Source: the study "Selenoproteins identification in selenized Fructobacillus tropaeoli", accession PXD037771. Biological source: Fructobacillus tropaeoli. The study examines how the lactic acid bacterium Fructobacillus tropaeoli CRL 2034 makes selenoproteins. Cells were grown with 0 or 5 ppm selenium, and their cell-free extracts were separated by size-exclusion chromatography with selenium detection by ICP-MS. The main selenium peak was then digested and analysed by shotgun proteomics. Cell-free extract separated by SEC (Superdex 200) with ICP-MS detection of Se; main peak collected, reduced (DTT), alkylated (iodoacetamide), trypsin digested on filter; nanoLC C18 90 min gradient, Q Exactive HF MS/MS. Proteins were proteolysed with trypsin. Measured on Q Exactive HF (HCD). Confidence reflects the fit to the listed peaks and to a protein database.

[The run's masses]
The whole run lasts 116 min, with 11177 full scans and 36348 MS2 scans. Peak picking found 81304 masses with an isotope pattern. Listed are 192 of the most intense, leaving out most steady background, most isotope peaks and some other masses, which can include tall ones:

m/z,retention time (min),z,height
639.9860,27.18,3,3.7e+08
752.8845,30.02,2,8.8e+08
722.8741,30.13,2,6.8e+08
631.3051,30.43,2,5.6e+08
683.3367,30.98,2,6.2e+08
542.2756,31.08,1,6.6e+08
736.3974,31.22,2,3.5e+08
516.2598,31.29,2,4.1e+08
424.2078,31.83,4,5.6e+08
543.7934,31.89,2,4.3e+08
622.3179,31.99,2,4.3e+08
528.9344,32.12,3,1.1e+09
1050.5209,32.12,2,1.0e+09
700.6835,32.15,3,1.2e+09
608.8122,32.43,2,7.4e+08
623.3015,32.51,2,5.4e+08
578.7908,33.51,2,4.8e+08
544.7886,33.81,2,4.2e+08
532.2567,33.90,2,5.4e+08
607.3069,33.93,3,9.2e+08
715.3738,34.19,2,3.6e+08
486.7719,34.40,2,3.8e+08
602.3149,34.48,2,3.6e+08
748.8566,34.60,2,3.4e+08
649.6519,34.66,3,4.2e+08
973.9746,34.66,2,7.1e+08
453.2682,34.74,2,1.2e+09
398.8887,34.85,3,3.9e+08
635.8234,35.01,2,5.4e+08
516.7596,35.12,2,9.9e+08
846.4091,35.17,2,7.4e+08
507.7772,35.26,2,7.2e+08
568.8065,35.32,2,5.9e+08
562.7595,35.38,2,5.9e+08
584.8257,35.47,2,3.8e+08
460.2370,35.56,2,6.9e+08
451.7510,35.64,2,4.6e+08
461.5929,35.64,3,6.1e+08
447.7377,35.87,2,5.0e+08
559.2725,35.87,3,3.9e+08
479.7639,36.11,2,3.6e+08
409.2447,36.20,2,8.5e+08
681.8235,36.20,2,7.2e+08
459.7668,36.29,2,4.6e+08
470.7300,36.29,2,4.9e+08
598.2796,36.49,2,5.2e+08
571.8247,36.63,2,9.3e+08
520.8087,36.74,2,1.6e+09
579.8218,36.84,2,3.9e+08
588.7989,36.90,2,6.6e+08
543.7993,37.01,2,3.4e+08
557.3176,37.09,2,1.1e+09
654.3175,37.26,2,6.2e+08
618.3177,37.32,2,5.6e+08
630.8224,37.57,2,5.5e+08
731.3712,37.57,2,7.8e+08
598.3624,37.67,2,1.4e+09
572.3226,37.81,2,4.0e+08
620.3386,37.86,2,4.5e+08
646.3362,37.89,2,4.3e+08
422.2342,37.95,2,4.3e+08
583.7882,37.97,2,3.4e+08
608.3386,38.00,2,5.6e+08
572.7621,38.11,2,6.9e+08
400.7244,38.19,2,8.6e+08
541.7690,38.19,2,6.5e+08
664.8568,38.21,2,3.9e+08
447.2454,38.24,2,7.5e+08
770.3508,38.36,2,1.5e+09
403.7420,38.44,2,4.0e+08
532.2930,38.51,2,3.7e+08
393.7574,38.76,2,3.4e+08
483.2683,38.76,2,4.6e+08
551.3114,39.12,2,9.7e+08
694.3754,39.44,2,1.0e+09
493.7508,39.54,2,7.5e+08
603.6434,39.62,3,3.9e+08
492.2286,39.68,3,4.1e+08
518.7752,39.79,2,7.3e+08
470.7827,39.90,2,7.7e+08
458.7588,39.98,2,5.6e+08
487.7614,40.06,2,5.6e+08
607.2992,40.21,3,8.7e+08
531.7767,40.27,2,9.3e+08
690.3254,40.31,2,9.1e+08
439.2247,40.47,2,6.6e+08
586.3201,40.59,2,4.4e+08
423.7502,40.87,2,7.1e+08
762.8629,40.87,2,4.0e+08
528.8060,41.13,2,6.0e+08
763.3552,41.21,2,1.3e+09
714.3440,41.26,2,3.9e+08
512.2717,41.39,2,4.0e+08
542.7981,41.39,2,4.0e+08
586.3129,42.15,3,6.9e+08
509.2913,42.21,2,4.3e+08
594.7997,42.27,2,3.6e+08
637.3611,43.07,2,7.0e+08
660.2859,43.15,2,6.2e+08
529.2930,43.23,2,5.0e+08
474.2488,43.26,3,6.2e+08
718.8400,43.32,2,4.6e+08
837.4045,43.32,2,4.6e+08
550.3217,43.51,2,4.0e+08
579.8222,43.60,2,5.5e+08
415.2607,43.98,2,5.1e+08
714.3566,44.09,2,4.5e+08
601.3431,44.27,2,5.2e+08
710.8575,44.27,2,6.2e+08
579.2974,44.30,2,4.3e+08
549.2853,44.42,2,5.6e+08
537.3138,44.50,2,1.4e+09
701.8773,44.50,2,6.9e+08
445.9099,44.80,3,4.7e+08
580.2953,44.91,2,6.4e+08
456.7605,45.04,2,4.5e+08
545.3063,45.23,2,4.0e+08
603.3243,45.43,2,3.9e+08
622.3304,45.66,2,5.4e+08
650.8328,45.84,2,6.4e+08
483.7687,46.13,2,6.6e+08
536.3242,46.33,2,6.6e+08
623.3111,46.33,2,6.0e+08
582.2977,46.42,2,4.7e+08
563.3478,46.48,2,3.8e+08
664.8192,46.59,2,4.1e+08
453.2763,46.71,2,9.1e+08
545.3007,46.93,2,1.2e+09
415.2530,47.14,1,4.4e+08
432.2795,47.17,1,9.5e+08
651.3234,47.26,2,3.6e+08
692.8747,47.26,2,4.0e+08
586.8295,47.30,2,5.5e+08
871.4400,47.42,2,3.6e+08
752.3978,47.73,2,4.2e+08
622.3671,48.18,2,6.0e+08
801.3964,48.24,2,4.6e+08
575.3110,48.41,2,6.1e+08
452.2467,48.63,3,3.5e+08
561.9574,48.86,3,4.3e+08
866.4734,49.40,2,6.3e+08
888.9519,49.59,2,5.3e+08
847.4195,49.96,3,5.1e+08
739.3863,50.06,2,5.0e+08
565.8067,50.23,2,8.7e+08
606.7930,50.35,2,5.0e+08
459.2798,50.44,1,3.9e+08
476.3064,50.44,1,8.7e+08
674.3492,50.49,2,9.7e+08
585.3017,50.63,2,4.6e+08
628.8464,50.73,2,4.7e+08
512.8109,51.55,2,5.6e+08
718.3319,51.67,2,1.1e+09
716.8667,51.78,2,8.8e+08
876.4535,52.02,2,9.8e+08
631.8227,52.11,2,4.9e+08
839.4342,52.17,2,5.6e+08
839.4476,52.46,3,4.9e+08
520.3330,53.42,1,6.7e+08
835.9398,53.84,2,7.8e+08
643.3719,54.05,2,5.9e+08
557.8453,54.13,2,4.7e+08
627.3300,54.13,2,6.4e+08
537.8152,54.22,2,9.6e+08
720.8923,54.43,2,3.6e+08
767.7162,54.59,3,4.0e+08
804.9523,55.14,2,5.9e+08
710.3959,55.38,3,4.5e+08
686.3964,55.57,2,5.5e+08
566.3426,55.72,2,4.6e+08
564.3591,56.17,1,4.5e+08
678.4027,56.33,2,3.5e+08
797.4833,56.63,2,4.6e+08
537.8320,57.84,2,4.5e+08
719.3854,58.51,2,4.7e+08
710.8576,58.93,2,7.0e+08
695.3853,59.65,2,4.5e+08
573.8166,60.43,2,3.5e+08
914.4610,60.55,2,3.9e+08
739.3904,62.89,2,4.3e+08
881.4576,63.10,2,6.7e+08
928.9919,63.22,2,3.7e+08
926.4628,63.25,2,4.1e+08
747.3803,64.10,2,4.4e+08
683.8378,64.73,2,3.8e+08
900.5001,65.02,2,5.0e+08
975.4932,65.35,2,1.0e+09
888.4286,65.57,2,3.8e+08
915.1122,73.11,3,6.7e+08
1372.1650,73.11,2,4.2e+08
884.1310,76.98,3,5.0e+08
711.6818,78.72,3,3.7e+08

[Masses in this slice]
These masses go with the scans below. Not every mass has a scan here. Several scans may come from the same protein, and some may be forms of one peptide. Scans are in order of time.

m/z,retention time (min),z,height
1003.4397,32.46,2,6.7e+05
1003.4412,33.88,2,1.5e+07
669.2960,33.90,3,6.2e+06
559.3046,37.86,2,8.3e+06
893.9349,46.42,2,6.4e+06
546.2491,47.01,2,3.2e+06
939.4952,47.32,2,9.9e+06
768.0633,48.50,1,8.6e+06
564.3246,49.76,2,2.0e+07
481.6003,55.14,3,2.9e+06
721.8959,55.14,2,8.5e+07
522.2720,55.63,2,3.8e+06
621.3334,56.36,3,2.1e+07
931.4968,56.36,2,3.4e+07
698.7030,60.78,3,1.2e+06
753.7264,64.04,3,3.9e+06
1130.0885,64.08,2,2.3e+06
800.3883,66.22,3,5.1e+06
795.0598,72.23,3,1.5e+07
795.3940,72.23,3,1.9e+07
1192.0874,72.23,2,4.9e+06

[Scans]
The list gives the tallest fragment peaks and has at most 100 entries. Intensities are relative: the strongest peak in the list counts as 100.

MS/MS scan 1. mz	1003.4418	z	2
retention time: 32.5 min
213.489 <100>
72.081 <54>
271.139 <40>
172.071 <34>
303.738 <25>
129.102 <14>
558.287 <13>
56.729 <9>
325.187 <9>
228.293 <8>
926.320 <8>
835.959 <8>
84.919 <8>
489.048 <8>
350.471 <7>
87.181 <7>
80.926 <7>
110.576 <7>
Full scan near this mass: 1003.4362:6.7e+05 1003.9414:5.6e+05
First choice: NGVDGVYDSDPNTNPDAQK
Probability: 0.60
Fragment matches:
mz,ion
558.29,y5
172.07,b2
271.14,b3
129.10,y1-H2O
72.08,imm(V)

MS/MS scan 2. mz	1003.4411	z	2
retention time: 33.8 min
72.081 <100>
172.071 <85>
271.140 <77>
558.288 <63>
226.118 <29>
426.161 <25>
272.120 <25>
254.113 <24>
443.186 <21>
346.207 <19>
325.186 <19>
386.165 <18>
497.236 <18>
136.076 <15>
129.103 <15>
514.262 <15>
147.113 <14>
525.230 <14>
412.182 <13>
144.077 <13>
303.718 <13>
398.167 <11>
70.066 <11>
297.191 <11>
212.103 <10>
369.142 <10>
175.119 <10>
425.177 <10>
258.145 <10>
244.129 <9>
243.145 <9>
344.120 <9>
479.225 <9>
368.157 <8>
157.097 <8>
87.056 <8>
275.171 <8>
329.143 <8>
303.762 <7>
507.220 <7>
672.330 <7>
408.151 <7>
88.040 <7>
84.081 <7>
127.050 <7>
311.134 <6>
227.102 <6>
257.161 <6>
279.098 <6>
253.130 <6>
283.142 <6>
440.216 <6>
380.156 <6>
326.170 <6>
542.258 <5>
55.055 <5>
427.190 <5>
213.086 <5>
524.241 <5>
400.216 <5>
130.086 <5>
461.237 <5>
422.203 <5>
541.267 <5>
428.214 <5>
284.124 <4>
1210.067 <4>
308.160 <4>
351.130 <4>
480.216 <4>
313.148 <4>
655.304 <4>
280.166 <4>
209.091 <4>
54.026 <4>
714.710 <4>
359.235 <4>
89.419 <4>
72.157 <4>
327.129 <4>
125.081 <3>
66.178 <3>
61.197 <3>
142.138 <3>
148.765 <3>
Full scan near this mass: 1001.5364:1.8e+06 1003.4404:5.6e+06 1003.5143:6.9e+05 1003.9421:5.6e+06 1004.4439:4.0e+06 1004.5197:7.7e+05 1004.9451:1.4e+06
First choice: NGVDGVYDSDPNTNPDAQK
Probability: 0.99
Fragment matches:
mz,ion
147.11,y1
275.17,y2
346.21,y3
461.24,y4
558.29,y5
672.33,y6
172.07,b2
271.14,b3
386.17,b4
443.19,b5
542.26,b6
129.10,y1-H2O
130.09,y1-NH3
257.16,y2-H2O
258.15,y2-NH3
655.30,y6-NH3
253.13,b3-H2O
254.11,b3-NH3
368.16,b4-H2O
369.14,b4-NH3
425.18,b5-H2O
426.16,b5-NH3
524.24,b6-H2O
525.23,b6-NH3
87.06,a1
144.08,a2
243.15,a3
514.26,a6
157.10,internal GV
212.10,internal PN
213.09,internal DP
279.10,internal YD
284.12,internal PDA
313.15,internal PNT
327.13,internal DPN
329.14,internal GVDG
398.17,internal NPDA
412.18,internal PDAQ
427.19,internal PNTN
70.07,imm(P)
72.08,imm(V)
84.08,imm(K-NH3)
88.04,imm(D)
136.08,imm(Y)

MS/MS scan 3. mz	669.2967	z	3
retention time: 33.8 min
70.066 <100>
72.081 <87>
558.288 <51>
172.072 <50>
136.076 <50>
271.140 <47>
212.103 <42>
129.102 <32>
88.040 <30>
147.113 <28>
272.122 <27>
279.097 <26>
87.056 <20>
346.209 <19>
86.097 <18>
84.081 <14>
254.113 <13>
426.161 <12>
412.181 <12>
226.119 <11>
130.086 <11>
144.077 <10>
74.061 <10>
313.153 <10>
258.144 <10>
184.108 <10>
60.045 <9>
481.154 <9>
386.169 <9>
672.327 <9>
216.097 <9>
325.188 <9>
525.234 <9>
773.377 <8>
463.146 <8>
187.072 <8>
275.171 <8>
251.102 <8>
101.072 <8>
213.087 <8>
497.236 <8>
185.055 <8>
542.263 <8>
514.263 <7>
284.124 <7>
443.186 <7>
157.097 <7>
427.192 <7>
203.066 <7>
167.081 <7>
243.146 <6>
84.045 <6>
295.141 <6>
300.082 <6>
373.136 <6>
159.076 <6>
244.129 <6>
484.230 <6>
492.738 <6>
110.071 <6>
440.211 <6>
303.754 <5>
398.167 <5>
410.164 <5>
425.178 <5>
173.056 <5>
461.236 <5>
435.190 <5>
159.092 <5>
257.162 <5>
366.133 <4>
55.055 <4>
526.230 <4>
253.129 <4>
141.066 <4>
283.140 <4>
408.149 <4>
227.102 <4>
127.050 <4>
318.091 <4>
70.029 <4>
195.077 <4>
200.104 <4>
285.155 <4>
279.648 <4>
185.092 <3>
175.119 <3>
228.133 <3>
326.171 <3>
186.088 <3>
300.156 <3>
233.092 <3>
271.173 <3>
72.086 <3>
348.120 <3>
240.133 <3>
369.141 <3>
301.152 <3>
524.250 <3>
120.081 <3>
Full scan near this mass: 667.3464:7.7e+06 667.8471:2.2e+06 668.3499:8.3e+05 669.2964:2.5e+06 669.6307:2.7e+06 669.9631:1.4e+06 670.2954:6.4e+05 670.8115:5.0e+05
The same neutral mass as scan 2, in a different charge state and at about the same time. Shared peaks include scan 2's b5, b6, y1, y2, y3, y4, y5 and y6.
First choice: NGVDGVYDSDPNTNPDAQK
Probability: 0.99
Fragment matches:
mz,ion
147.11,y1
74.06,y1 2+
275.17,y2
346.21,y3
461.24,y4
558.29,y5
279.65,y5 2+
672.33,y6
773.38,y7
492.74,y9 2+
172.07,b2
271.14,b3
386.17,b4
443.19,b5
542.26,b6
129.10,y1-H2O
130.09,y1-NH3
257.16,y2-H2O
258.14,y2-NH3
484.23,y9-NH3 2+
253.13,b3-H2O
254.11,b3-NH3
369.14,b4-NH3
425.18,b5-H2O
426.16,b5-NH3
524.25,b6-H2O
525.23,b6-NH3
87.06,a1
144.08,a2
243.15,a3
514.26,a6
157.10,internal GV
159.08,internal DA-CO
173.06,internal DG
184.11,internal PN-CO
185.06,internal DS-H2O
185.09,internal DP-CO
187.07,internal DA
200.10,internal AQ
203.07,internal DS
212.10,internal PN
213.09,internal DP
216.10,internal NT
251.10,internal YD-CO
272.12,internal GVD
279.10,internal YD
284.12,internal PDA
295.14,internal PNT-H2O
300.08,internal DSD-H2O
313.15,internal PNT
318.09,internal DSD
398.17,internal NPDA
412.18,internal PDAQ
427.19,internal PNTN
435.19,internal DGVY
481.15,internal YDSD
60.05,imm(S)
70.07,imm(P)
72.08,imm(V)
84.05,imm(Q-NH3)
84.08,imm(K-NH3)
88.04,imm(D)
101.07,imm(Q)
136.08,imm(Y)

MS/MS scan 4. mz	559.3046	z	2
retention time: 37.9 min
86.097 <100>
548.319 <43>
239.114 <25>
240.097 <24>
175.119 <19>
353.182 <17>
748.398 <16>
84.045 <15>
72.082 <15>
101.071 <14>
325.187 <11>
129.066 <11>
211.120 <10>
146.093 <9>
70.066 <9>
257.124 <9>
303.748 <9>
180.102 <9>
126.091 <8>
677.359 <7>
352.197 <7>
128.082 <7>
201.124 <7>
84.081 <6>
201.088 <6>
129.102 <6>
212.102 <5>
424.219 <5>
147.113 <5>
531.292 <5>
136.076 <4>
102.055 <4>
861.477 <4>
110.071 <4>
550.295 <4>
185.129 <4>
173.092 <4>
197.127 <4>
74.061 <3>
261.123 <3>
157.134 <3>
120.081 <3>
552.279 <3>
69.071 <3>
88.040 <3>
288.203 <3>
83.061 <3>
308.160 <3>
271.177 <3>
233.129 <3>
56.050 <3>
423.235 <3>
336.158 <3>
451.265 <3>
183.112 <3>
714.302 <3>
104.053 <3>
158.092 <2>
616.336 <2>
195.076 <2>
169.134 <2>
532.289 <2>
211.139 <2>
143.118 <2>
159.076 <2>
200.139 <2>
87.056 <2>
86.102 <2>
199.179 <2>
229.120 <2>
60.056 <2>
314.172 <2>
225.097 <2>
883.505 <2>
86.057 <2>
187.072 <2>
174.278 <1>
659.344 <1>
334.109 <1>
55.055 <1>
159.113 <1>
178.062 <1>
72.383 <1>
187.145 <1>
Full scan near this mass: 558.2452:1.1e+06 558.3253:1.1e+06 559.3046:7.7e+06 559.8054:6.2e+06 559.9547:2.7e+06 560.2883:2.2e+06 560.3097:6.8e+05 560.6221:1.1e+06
First choice: QQIAEPYIR
Probability: 0.99
Fragment matches:
mz,ion
175.12,y1
288.20,y2
451.27,y3
548.32,y4
677.36,y5
748.40,y6
861.48,y7
257.12,b2
158.09,y1-NH3
271.18,y2-NH3
531.29,y4-NH3
659.34,y5-H2O
239.11,b2-H2O
240.10,b2-NH3
352.20,b3-H2O
353.18,b3-NH3
423.24,b4-H2O
424.22,b4-NH3
552.28,b5-H2O
101.07,a1
550.30,p-H2O 2+
157.13,internal IA-CO
173.09,internal AE-CO
185.13,internal IA
201.09,internal AE
233.13,internal PY-CO
261.12,internal PY
314.17,internal IAE
70.07,imm(P)
84.05,imm(E-H2O)
86.10,imm(L/I)
102.06,imm(E)
136.08,imm(Y)

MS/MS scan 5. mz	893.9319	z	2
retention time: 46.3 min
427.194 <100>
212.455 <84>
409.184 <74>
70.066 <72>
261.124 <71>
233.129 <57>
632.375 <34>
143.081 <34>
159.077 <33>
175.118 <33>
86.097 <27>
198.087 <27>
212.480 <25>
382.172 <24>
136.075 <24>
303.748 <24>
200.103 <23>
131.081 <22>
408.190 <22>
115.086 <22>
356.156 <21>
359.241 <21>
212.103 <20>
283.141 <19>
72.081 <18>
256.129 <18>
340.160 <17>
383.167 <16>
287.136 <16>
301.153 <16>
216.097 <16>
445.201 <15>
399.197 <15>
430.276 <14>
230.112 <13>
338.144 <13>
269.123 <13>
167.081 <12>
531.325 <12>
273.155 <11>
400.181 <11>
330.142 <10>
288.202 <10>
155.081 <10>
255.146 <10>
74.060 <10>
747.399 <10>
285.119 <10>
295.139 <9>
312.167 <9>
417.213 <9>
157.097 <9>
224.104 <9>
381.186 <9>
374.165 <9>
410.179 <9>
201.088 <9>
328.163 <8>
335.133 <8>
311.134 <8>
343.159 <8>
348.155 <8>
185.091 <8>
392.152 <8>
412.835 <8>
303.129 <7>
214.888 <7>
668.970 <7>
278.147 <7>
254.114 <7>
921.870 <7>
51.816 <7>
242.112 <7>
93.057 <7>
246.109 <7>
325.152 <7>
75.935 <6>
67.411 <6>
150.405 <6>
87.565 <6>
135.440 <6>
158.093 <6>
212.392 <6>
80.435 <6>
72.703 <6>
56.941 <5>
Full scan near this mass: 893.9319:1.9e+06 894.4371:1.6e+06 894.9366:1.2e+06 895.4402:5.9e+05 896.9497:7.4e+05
First choice: AAGTGSPYFSTDTTAALR
Probability: 0.99
Fragment matches:
mz,ion
175.12,y1
288.20,y2
359.24,y3
430.28,y4
531.33,y5
632.38,y6
747.40,y7
143.08,b2
200.10,b3
301.15,b4
445.20,b6
158.09,y1-NH3
283.14,b4-H2O
340.16,b5-H2O
427.19,b6-H2O
115.09,a2
273.16,a4
198.09,internal GTG-H2O
212.10,internal AGT-H2O
216.10,internal GTG
224.10,internal GSP-H2O
230.11,internal AGT
242.11,internal GSP
246.11,internal TGS
287.14,internal AGTG
303.13,internal GTGS
330.14,internal SPY-H2O
343.16,internal TGSP
348.16,internal SPY
408.19,internal PYF
70.07,imm(P)
74.06,imm(T)
86.10,imm(L/I)
136.08,imm(Y)

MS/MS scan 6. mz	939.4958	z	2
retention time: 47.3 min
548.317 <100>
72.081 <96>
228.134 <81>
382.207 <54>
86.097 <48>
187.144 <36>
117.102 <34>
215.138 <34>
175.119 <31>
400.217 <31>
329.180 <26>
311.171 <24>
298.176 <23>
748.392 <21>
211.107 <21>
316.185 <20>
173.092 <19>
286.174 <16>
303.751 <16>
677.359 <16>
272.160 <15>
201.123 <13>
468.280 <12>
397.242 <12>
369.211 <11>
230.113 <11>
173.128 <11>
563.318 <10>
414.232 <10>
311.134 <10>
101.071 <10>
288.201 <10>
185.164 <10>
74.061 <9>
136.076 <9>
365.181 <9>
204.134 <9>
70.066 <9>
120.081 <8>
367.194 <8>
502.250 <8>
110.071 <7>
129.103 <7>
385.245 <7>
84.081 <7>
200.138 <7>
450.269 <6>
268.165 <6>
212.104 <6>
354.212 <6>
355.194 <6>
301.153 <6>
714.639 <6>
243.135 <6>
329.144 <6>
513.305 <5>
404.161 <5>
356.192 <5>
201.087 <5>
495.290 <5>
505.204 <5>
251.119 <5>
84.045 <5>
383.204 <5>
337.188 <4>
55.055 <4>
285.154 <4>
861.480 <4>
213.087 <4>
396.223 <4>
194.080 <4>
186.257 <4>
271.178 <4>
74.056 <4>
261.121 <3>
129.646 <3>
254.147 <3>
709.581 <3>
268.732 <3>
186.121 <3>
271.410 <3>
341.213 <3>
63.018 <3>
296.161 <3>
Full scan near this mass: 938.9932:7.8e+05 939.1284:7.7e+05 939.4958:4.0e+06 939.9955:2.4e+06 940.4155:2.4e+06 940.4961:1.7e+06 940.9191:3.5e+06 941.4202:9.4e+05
Compared with scan 4, the neutral mass is about 760.38 Da heavier. Shared peaks include that scan's y1, y2, y4, y5, y6 and y7.
First choice: VQTAITM[Oxidation]QQIAEPYIR
Probability: 0.99
Fragment matches:
mz,ion
175.12,y1
288.20,y2
548.32,y4
677.36,y5
748.39,y6
861.48,y7
228.13,b2
329.18,b3
400.22,b4
513.31,b5
271.18,y2-NH3
211.11,b2-NH3
311.17,b3-H2O
382.21,b4-H2O
495.29,b5-H2O
200.14,a2
173.09,internal TA
187.14,internal IT-CO
201.09,internal AE
212.10,internal QT-H2O
215.14,internal IT
230.11,internal QT
261.12,internal PY
268.17,internal TAI-H2O
286.17,internal TAI
404.16,internal M[Oxidation]QQ
414.23,internal QTAI
505.20,internal TM[Oxidation]QQ
70.07,imm(P)
72.08,imm(V)
74.06,imm(T)
84.05,imm(E-H2O)
86.10,imm(L/I)
101.07,imm(Q)
136.08,imm(Y)

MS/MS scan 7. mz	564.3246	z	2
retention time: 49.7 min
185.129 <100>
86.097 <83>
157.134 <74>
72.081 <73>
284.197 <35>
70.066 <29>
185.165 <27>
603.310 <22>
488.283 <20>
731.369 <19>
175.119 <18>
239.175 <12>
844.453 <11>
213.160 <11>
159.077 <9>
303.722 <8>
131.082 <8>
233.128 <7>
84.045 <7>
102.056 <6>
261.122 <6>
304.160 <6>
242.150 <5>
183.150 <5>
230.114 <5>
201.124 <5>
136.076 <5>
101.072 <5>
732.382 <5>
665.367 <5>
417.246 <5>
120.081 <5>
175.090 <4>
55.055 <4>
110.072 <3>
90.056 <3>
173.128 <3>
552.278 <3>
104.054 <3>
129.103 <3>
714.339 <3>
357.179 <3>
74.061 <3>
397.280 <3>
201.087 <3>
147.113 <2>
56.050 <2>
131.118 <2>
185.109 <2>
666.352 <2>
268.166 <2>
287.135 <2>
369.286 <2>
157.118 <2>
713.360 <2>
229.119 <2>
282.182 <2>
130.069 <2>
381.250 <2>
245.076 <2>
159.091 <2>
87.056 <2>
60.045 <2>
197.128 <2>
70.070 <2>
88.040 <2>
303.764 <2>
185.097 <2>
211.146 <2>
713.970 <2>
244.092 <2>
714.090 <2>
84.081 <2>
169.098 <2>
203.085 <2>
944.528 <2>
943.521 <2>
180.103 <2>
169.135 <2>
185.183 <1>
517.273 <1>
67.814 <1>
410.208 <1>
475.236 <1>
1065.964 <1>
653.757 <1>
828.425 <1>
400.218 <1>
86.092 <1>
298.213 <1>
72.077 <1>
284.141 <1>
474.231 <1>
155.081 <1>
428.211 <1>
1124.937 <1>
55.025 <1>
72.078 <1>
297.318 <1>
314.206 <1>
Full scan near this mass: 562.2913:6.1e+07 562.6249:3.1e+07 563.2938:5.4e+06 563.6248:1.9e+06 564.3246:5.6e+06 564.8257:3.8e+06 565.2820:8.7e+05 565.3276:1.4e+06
First choice: ALVLQDALER
Probability: 0.99
Fragment matches:
mz,ion
175.12,y1
304.16,y2
417.25,y3
488.28,y4
603.31,y5
731.37,y6
844.45,y7
943.52,y8
185.13,b2
284.20,b3
397.28,b4
287.14,y2-NH3
400.22,y3-NH3
713.36,y6-H2O
714.34,y6-NH3
357.18,y6-H2O 2+
157.13,a2
369.29,a4
185.17,internal LV-CO
213.16,internal LV
242.15,internal LQ
244.09,internal QD
428.21,internal LQDA
72.08,imm(V)
84.05,imm(E-H2O)
86.10,imm(L/I)
88.04,imm(D)
101.07,imm(Q)
102.06,imm(E)
944.53,y8 13C

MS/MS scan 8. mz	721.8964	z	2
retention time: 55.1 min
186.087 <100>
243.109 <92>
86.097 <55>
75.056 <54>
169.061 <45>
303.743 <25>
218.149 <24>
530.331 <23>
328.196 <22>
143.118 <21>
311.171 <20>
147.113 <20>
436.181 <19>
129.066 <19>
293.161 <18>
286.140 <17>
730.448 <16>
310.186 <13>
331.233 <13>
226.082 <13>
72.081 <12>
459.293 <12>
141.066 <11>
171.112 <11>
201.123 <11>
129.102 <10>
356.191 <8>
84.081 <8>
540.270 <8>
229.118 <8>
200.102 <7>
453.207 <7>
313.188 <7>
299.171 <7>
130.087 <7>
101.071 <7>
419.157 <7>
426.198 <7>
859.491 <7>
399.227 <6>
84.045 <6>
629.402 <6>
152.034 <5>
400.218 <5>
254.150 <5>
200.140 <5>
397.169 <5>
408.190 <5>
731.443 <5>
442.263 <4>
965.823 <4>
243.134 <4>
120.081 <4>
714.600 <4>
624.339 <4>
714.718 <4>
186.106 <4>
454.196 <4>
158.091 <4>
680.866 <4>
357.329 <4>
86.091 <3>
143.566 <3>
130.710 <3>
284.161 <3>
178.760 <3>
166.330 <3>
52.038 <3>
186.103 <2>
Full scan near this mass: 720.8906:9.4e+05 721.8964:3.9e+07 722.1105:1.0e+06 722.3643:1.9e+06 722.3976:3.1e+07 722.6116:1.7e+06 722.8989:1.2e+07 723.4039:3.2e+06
First choice: GQGIDLETVAQIAK
Probability: 0.99
Fragment matches:
mz,ion
147.11,y1
218.15,y2
331.23,y3
459.29,y4
530.33,y5
629.40,y6
730.45,y7
859.49,y8
186.09,b2
243.11,b3
356.19,b4
129.10,y1-H2O
130.09,y1-NH3
200.14,y2-H2O
201.12,y2-NH3
442.26,y4-NH3
169.06,b2-NH3
226.08,b3-NH3
453.21,b5-H2O
454.20,b5-NH3
158.09,a2
328.20,a4
143.12,internal GI-CO
171.11,internal GI
200.10,internal AQ
229.12,internal ID
243.13,internal LE
286.14,internal GID
299.17,internal QGI
313.19,internal AQI
399.23,internal GIDL
400.22,internal TVAQ
72.08,imm(V)
84.05,imm(E-H2O)
84.08,imm(K-NH3)
86.10,imm(L/I)
101.07,imm(Q)

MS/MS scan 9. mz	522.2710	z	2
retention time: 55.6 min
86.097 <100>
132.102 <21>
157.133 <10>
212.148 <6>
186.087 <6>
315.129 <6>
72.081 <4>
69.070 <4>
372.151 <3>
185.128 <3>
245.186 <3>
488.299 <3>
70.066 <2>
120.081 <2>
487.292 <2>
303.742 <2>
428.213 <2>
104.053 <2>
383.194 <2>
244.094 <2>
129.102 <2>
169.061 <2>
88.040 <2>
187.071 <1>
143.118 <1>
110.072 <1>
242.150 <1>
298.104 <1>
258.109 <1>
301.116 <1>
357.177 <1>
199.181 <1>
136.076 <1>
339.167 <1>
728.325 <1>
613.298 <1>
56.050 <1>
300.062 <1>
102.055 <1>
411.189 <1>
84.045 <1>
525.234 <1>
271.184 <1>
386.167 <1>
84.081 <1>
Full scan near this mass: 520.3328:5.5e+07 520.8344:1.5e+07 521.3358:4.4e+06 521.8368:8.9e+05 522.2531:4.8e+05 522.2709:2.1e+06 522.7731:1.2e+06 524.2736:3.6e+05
First choice: ANEINADAIL
Probability: 0.99
Fragment matches:
mz,ion
132.10,y1
245.19,y2
186.09,b2
315.13,b3
428.21,b4
613.30,b6
728.33,b7
169.06,b2-NH3
298.10,b3-NH3
411.19,b4-NH3
525.23,b5-NH3
157.13,internal AI-CO
185.13,internal AI
187.07,internal AD
244.09,internal NE
258.11,internal ADA
301.12,internal NAD
339.17,internal NEI-H2O
357.18,internal NEI
372.15,internal NADA
84.05,imm(E-H2O)
86.10,imm(L/I)
88.04,imm(D)
102.06,imm(E)

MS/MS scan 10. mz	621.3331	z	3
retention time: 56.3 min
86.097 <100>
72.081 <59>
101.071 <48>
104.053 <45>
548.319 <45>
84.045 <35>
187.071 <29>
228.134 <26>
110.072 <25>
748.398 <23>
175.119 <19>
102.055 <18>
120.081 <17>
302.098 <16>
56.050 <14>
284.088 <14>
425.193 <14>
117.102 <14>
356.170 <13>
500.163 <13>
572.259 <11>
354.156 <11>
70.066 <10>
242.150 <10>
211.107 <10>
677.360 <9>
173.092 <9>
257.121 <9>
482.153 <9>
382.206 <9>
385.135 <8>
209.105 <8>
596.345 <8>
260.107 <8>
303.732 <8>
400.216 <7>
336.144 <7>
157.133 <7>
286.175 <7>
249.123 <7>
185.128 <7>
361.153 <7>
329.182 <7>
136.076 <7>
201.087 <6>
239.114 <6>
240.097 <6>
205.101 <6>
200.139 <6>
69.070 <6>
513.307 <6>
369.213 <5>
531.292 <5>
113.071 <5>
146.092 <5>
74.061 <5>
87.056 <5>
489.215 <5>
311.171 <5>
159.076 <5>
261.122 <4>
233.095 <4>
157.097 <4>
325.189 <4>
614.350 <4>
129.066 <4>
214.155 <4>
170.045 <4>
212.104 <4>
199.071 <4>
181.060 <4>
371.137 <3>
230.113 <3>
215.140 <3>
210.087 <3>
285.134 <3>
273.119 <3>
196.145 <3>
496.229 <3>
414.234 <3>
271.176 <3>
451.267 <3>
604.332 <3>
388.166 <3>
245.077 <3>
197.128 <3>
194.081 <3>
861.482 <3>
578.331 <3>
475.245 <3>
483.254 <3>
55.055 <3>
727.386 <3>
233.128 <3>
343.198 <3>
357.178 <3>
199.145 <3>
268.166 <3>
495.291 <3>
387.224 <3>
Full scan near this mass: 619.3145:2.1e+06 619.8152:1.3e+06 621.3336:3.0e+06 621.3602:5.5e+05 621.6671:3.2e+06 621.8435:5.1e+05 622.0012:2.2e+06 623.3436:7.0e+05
Against scan 6, the neutral mass is about 16.00 Da lighter. The peaks in common include that scan's b3, b4, b5, y1, y4, y5, y6 and y7.
First choice: VQTAITMQQIAEPYIR
Probability: 0.99
Fragment matches:
mz,ion
175.12,y1
451.27,y3
548.32,y4
677.36,y5
748.40,y6
861.48,y7
228.13,b2
329.18,b3
400.22,b4
513.31,b5
614.35,b6
271.18,y2-NH3
531.29,y4-NH3
211.11,b2-NH3
311.17,b3-H2O
382.21,b4-H2O
495.29,b5-H2O
596.35,b6-H2O
727.39,b7-H2O
200.14,a2
157.13,internal AI-CO
173.09,internal TA
185.13,internal AI
197.13,internal IT-H2O
201.09,internal AE
205.10,internal TM-CO
212.10,internal QT-H2O
214.16,internal QI-CO
215.14,internal IT
230.11,internal QT
233.10,internal TM
233.13,internal PY-CO
242.15,internal QI
260.11,internal MQ
261.12,internal PY
268.17,internal TAI-H2O
286.18,internal TAI
361.15,internal TMQ
387.22,internal TAIT
388.17,internal MQQ
414.23,internal QTAI
489.22,internal TMQQ
70.07,imm(P)
72.08,imm(V)
74.06,imm(T)
84.05,imm(E-H2O)
86.10,imm(L/I)
101.07,imm(Q)
102.06,imm(E)
104.05,imm(M)
136.08,imm(Y)

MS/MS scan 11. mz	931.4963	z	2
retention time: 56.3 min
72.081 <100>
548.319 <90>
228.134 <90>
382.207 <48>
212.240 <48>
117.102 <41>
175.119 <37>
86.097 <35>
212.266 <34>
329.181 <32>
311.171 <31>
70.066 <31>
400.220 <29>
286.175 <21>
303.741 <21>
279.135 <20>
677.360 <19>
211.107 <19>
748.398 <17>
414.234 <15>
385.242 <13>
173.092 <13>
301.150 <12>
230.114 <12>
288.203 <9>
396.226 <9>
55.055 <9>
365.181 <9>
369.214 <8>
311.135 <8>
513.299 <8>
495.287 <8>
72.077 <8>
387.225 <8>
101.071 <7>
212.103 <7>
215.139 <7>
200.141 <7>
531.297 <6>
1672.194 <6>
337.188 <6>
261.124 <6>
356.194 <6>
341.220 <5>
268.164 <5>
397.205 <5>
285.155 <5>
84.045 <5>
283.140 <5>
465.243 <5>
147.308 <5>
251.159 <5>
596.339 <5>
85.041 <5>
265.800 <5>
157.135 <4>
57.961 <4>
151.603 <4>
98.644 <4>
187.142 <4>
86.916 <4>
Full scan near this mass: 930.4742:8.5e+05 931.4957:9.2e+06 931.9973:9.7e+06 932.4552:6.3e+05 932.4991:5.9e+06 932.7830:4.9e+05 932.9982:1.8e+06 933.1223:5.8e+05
Same neutral mass as scan 10, at another charge and at about the same time. Shared peaks include scan 10's b2, b3, b4, b5, y1, y4, y5 and y6.
First choice: VQTAITMQQIAEPYIR
Probability: 0.99
Fragment matches:
mz,ion
175.12,y1
288.20,y2
548.32,y4
677.36,y5
748.40,y6
228.13,b2
329.18,b3
400.22,b4
513.30,b5
531.30,y4-NH3
211.11,b2-NH3
311.17,b3-H2O
382.21,b4-H2O
495.29,b5-H2O
596.34,b6-H2O
200.14,a2
173.09,internal TA
187.14,internal IT-CO
212.10,internal QT-H2O
215.14,internal IT
230.11,internal QT
261.12,internal PY
268.16,internal TAI-H2O
283.14,internal QTA-H2O
286.18,internal TAI
301.15,internal QTA
387.23,internal TAIT
414.23,internal QTAI
70.07,imm(P)
72.08,imm(V)
84.05,imm(E-H2O)
86.10,imm(L/I)
101.07,imm(Q)

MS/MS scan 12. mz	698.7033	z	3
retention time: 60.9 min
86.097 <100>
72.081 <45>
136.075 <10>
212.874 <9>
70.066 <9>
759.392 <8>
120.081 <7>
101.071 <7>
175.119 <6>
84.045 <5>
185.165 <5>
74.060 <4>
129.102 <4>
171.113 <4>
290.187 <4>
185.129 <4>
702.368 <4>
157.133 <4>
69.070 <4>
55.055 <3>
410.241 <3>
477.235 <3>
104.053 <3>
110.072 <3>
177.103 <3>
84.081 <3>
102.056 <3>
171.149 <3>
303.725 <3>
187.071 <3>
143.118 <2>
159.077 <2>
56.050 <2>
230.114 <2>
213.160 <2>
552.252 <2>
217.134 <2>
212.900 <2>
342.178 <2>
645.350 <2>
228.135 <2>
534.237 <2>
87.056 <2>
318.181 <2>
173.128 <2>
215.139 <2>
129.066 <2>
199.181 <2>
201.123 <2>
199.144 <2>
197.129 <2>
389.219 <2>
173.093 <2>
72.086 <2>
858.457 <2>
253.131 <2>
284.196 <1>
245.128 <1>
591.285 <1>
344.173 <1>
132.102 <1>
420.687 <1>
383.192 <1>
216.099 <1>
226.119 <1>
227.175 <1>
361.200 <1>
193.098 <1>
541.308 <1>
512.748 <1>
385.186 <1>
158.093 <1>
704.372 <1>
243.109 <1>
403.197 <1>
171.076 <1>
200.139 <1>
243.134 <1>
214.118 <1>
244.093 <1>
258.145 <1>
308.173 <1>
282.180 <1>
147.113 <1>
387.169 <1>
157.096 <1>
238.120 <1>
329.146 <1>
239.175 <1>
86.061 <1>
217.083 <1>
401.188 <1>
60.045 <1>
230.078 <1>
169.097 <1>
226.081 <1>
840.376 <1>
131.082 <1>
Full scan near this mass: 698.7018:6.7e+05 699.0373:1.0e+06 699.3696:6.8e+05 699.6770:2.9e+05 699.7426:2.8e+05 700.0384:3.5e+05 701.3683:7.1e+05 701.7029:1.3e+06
First choice: AVHDMGTQIAIVVGGGNLWR
Probability: 0.99
Fragment matches:
mz,ion
175.12,y1
361.20,y2
645.35,y5
702.37,y6
759.39,y7
858.46,y8
171.11,b2
308.17,b3
840.38,b8
420.69,b8 2+
477.24,b9 2+
512.75,b10 2+
158.09,y1-NH3
344.17,y2-NH3
143.12,a2
129.10,internal VG-CO
131.08,internal GT-CO
157.10,internal VG
157.13,internal IA-CO
159.08,internal GT
171.15,internal VV-CO
185.13,internal IA
185.17,internal IV-CO
199.14,internal VV
200.14,internal NL-CO
213.16,internal IV
214.12,internal VGG
228.14,internal NL
230.11,internal TQ
284.20,internal AIV
342.18,internal GGNL
72.08,imm(V)
74.06,imm(T)
84.05,imm(Q-NH3)
86.10,imm(L/I)
87.06,imm(N)
101.07,imm(Q)
104.05,imm(M)
110.07,imm(H)

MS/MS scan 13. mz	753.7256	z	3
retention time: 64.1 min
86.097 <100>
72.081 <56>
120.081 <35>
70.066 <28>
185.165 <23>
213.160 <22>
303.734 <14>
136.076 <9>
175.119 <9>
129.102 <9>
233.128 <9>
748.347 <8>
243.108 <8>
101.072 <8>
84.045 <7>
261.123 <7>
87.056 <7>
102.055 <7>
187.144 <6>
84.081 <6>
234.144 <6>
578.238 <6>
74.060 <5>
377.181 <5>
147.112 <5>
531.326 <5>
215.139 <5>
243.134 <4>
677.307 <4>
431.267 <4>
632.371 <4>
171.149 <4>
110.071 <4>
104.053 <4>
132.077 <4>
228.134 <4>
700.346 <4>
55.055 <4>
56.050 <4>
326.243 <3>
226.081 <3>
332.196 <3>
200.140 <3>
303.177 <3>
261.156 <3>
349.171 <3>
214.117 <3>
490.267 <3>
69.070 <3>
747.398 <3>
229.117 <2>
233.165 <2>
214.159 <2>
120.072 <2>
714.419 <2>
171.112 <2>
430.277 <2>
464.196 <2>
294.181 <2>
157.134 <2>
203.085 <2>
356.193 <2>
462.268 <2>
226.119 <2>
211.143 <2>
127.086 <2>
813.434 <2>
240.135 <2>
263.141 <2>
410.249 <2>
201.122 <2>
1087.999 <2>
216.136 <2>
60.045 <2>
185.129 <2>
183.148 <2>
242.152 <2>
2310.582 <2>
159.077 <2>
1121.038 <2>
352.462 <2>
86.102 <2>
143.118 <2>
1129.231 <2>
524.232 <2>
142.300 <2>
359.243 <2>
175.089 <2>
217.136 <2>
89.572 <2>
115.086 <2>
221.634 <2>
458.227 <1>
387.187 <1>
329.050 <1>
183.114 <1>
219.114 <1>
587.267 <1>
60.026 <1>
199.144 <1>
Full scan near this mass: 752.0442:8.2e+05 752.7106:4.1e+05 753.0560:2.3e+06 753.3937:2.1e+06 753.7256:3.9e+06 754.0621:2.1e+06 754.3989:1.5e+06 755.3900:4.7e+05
Compared with scan 5, this peptide measures about 472.31 Da heavier. Shared peaks include scan 5's y1, y3, y4, y5, y6 and y7.
First choice: IVIFAAGTGSPYFSTDTTAALR
Probability: 0.90
Fragment matches:
mz,ion
175.12,y1
359.24,y3
430.28,y4
531.33,y5
632.37,y6
747.40,y7
213.16,b2
326.24,b3
185.17,a2
157.13,internal AL-CO
159.08,internal GT
185.13,internal AL
219.11,internal FA
233.13,internal PY-CO
261.12,internal PY
332.20,internal IFA
431.27,internal VIFA
60.05,imm(S)
70.07,imm(P)
72.08,imm(V)
74.06,imm(T)
86.10,imm(L/I)
120.08,imm(F)
136.08,imm(Y)

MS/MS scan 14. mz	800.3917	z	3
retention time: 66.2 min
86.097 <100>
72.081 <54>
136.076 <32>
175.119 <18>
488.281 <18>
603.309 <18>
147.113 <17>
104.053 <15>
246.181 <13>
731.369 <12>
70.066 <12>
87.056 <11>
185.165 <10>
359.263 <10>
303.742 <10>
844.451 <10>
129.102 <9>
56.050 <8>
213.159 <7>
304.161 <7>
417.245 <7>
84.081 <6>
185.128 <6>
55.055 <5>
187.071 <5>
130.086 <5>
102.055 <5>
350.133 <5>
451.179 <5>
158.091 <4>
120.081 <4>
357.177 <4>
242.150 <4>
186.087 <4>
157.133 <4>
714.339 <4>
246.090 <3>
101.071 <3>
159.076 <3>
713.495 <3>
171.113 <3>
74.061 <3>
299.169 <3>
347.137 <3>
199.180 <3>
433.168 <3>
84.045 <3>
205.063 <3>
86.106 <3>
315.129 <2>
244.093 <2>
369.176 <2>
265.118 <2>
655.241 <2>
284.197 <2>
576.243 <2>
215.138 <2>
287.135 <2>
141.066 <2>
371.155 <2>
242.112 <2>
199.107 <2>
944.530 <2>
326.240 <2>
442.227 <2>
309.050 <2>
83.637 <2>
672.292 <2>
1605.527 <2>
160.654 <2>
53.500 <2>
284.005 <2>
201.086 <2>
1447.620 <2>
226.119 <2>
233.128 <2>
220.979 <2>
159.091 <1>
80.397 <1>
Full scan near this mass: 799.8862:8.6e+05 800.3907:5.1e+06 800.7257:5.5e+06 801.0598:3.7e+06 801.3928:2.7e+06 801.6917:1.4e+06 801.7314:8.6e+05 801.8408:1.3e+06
Compared with scan 7, this peptide measures about 1271.52 Da heavier. The peaks in common include that scan's y1, y2, y3, y4, y5, y6 and y7.
First choice: ADYTGM[Oxidation]LGTTMNALVLQDALER
Probability: 0.90
Not ruled out: ADYTGMLGTTM[Oxidation]NALVLQDALER, 0.10
Positional isomers that this scan does not fully resolve.
Fragment matches, taking the likeliest candidate:
mz,ion
175.12,y1
304.16,y2
417.25,y3
488.28,y4
603.31,y5
731.37,y6
844.45,y7
187.07,b2
350.13,b3
451.18,b4
655.24,b6
158.09,y1-NH3
287.14,y2-NH3
714.34,y6-NH3
433.17,b4-H2O
159.08,a2
157.13,internal AL-CO
171.11,internal LG
185.13,internal AL
185.17,internal LV-CO
186.09,internal NA
205.06,internal GM[Oxidation]
213.16,internal LV
242.15,internal LQ
244.09,internal QD
246.09,internal MN
265.12,internal YT
284.20,internal ALV
299.17,internal NAL
315.13,internal QDA
347.14,internal TMN
357.18,internal LQD
72.08,imm(V)
74.06,imm(T)
84.05,imm(E-H2O)
86.10,imm(L/I)
87.06,imm(N)
101.07,imm(Q)
102.06,imm(E)
104.05,imm(M)
136.08,imm(Y)

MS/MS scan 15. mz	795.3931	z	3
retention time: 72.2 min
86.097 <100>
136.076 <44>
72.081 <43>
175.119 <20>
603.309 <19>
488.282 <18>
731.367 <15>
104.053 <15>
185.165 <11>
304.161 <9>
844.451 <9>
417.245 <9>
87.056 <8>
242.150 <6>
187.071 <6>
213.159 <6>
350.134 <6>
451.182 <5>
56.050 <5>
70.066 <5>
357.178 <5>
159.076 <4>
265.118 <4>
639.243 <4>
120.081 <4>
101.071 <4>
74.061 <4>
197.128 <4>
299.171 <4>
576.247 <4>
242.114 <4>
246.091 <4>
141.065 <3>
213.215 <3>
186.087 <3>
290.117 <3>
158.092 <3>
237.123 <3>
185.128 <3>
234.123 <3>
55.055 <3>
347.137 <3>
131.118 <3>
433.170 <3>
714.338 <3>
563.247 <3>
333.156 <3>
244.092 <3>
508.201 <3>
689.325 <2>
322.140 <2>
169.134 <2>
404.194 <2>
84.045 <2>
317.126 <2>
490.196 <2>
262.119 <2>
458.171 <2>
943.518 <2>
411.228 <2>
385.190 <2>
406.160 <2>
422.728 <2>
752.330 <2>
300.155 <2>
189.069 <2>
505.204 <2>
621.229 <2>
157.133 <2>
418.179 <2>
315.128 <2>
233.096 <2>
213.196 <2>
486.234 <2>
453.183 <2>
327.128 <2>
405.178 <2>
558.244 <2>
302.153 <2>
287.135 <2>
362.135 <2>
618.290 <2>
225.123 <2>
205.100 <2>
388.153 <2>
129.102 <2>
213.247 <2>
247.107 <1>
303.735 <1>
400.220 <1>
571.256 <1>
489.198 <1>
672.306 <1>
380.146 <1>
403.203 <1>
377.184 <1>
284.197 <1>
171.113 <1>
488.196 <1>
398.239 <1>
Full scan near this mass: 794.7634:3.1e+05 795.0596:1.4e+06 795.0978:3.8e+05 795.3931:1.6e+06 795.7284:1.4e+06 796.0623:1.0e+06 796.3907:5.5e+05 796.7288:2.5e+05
First choice: ADYTGMLGTTMNALVLQDALER at M+1
Probability: 0.98
Fragment matches:
mz,ion
175.12,y1
304.16,y2
417.25,y3
488.28,y4
603.31,y5
731.37,y6
844.45,y7
422.73,y7 2+
943.52,y8
187.07,b2
350.13,b3
451.18,b4
508.20,b5
639.24,b6
752.33,b7
158.09,y1-NH3
287.14,y2-NH3
400.22,y3-NH3
714.34,y6-NH3
357.18,y6-H2O 2+
433.17,b4-H2O
490.20,b5-H2O
621.23,b6-H2O
159.08,a2
322.14,a3
157.13,internal AL-CO
171.11,internal LG
185.13,internal AL
185.17,internal LV-CO
186.09,internal NA
189.07,internal GM
205.10,internal TM-CO
213.16,internal LV
233.10,internal TM
237.12,internal YT-CO
242.15,internal LQ
244.09,internal QD
246.09,internal MN
247.11,internal YT-H2O
265.12,internal YT
284.20,internal ALV
290.12,internal TGM
299.17,internal NAL
300.16,internal DAL
302.15,internal GML
315.13,internal QDA
317.13,internal MNA
347.14,internal TMN
362.14,internal DYT-H2O
380.15,internal DYT
398.24,internal NALV
403.20,internal TGML
453.18,internal YTGM
72.08,imm(V)
74.06,imm(T)
84.05,imm(E-H2O)
86.10,imm(L/I)
87.06,imm(N)
101.07,imm(Q)
104.05,imm(M)
136.08,imm(Y)

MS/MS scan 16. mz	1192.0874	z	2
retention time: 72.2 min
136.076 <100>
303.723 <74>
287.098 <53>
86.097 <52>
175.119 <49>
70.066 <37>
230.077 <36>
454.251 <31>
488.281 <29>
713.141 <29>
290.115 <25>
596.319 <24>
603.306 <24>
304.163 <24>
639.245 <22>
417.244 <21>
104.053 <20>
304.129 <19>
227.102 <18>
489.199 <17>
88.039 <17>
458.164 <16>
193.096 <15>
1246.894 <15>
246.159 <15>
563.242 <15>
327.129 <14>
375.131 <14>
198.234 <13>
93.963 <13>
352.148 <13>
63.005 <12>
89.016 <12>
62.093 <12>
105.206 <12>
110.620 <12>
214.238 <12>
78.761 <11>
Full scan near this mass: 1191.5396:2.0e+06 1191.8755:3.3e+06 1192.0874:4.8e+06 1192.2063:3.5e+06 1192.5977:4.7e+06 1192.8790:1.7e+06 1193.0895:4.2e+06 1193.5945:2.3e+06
Relative to scan 14, this peptide measures about 15.99 Da lighter. Shared peaks include scan 14's y1, y2, y3, y4 and y5. Moved by the same mass: that scan's b6 to 639.25.
First choice: ADYTGMLGTTMNALVLQDALER
Probability: 0.90
Fragment matches:
mz,ion
175.12,y1
304.16,y2
417.24,y3
488.28,y4
603.31,y5
639.25,b6
290.12,internal TGM
86.10,imm(L/I)
88.04,imm(D)
104.05,imm(M)
136.08,imm(Y)

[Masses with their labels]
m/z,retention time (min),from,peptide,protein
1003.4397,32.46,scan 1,NGVDGVYDSDPNTNPDAQK (uncertain),"pyrH, if the peptide is right"
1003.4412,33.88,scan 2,NGVDGVYDSDPNTNPDAQK,pyrH
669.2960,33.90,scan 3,NGVDGVYDSDPNTNPDAQK,pyrH
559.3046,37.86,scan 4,QQIAEPYIR,pyrH
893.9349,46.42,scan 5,AAGTGSPYFSTDTTAALR,pyrH
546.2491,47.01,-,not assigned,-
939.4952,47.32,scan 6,VQTAITM[Oxidation]QQIAEPYIR,pyrH
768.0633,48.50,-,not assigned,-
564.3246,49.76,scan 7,ALVLQDALER,pyrH
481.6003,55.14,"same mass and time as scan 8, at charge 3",GQGIDLETVAQIAK,pyrH
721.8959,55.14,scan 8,GQGIDLETVAQIAK,pyrH
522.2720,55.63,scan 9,ANEINADAIL,pyrH
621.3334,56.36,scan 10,VQTAITMQQIAEPYIR,pyrH
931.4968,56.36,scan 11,VQTAITMQQIAEPYIR,pyrH
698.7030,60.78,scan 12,AVHDMGTQIAIVVGGGNLWR,pyrH
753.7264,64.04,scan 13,IVIFAAGTGSPYFSTDTTAALR,pyrH
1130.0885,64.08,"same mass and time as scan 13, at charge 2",IVIFAAGTGSPYFSTDTTAALR,pyrH
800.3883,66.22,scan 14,ADYTGM[Oxidation]LGTTMNALVLQDALER (site uncertain),pyrH
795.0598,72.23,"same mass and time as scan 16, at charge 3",ADYTGMLGTTMNALVLQDALER,pyrH
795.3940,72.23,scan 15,ADYTGMLGTTMNALVLQDALER at M+1,pyrH
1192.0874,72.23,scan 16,ADYTGMLGTTMNALVLQDALER,pyrH

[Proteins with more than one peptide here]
- Scans 2, 3, 4, 5, 6, 7, 8, 9, 10, 11, 12, 13, 14, 15 and 16: 10 peptides of Uridylate kinase (pyrH, A0A3F3GXV0). These scans cover residues 23-36, 40-59, 73-94, 101-116, 128-159 and 163-181 of its 241 residues. Scan 1 may belong here too.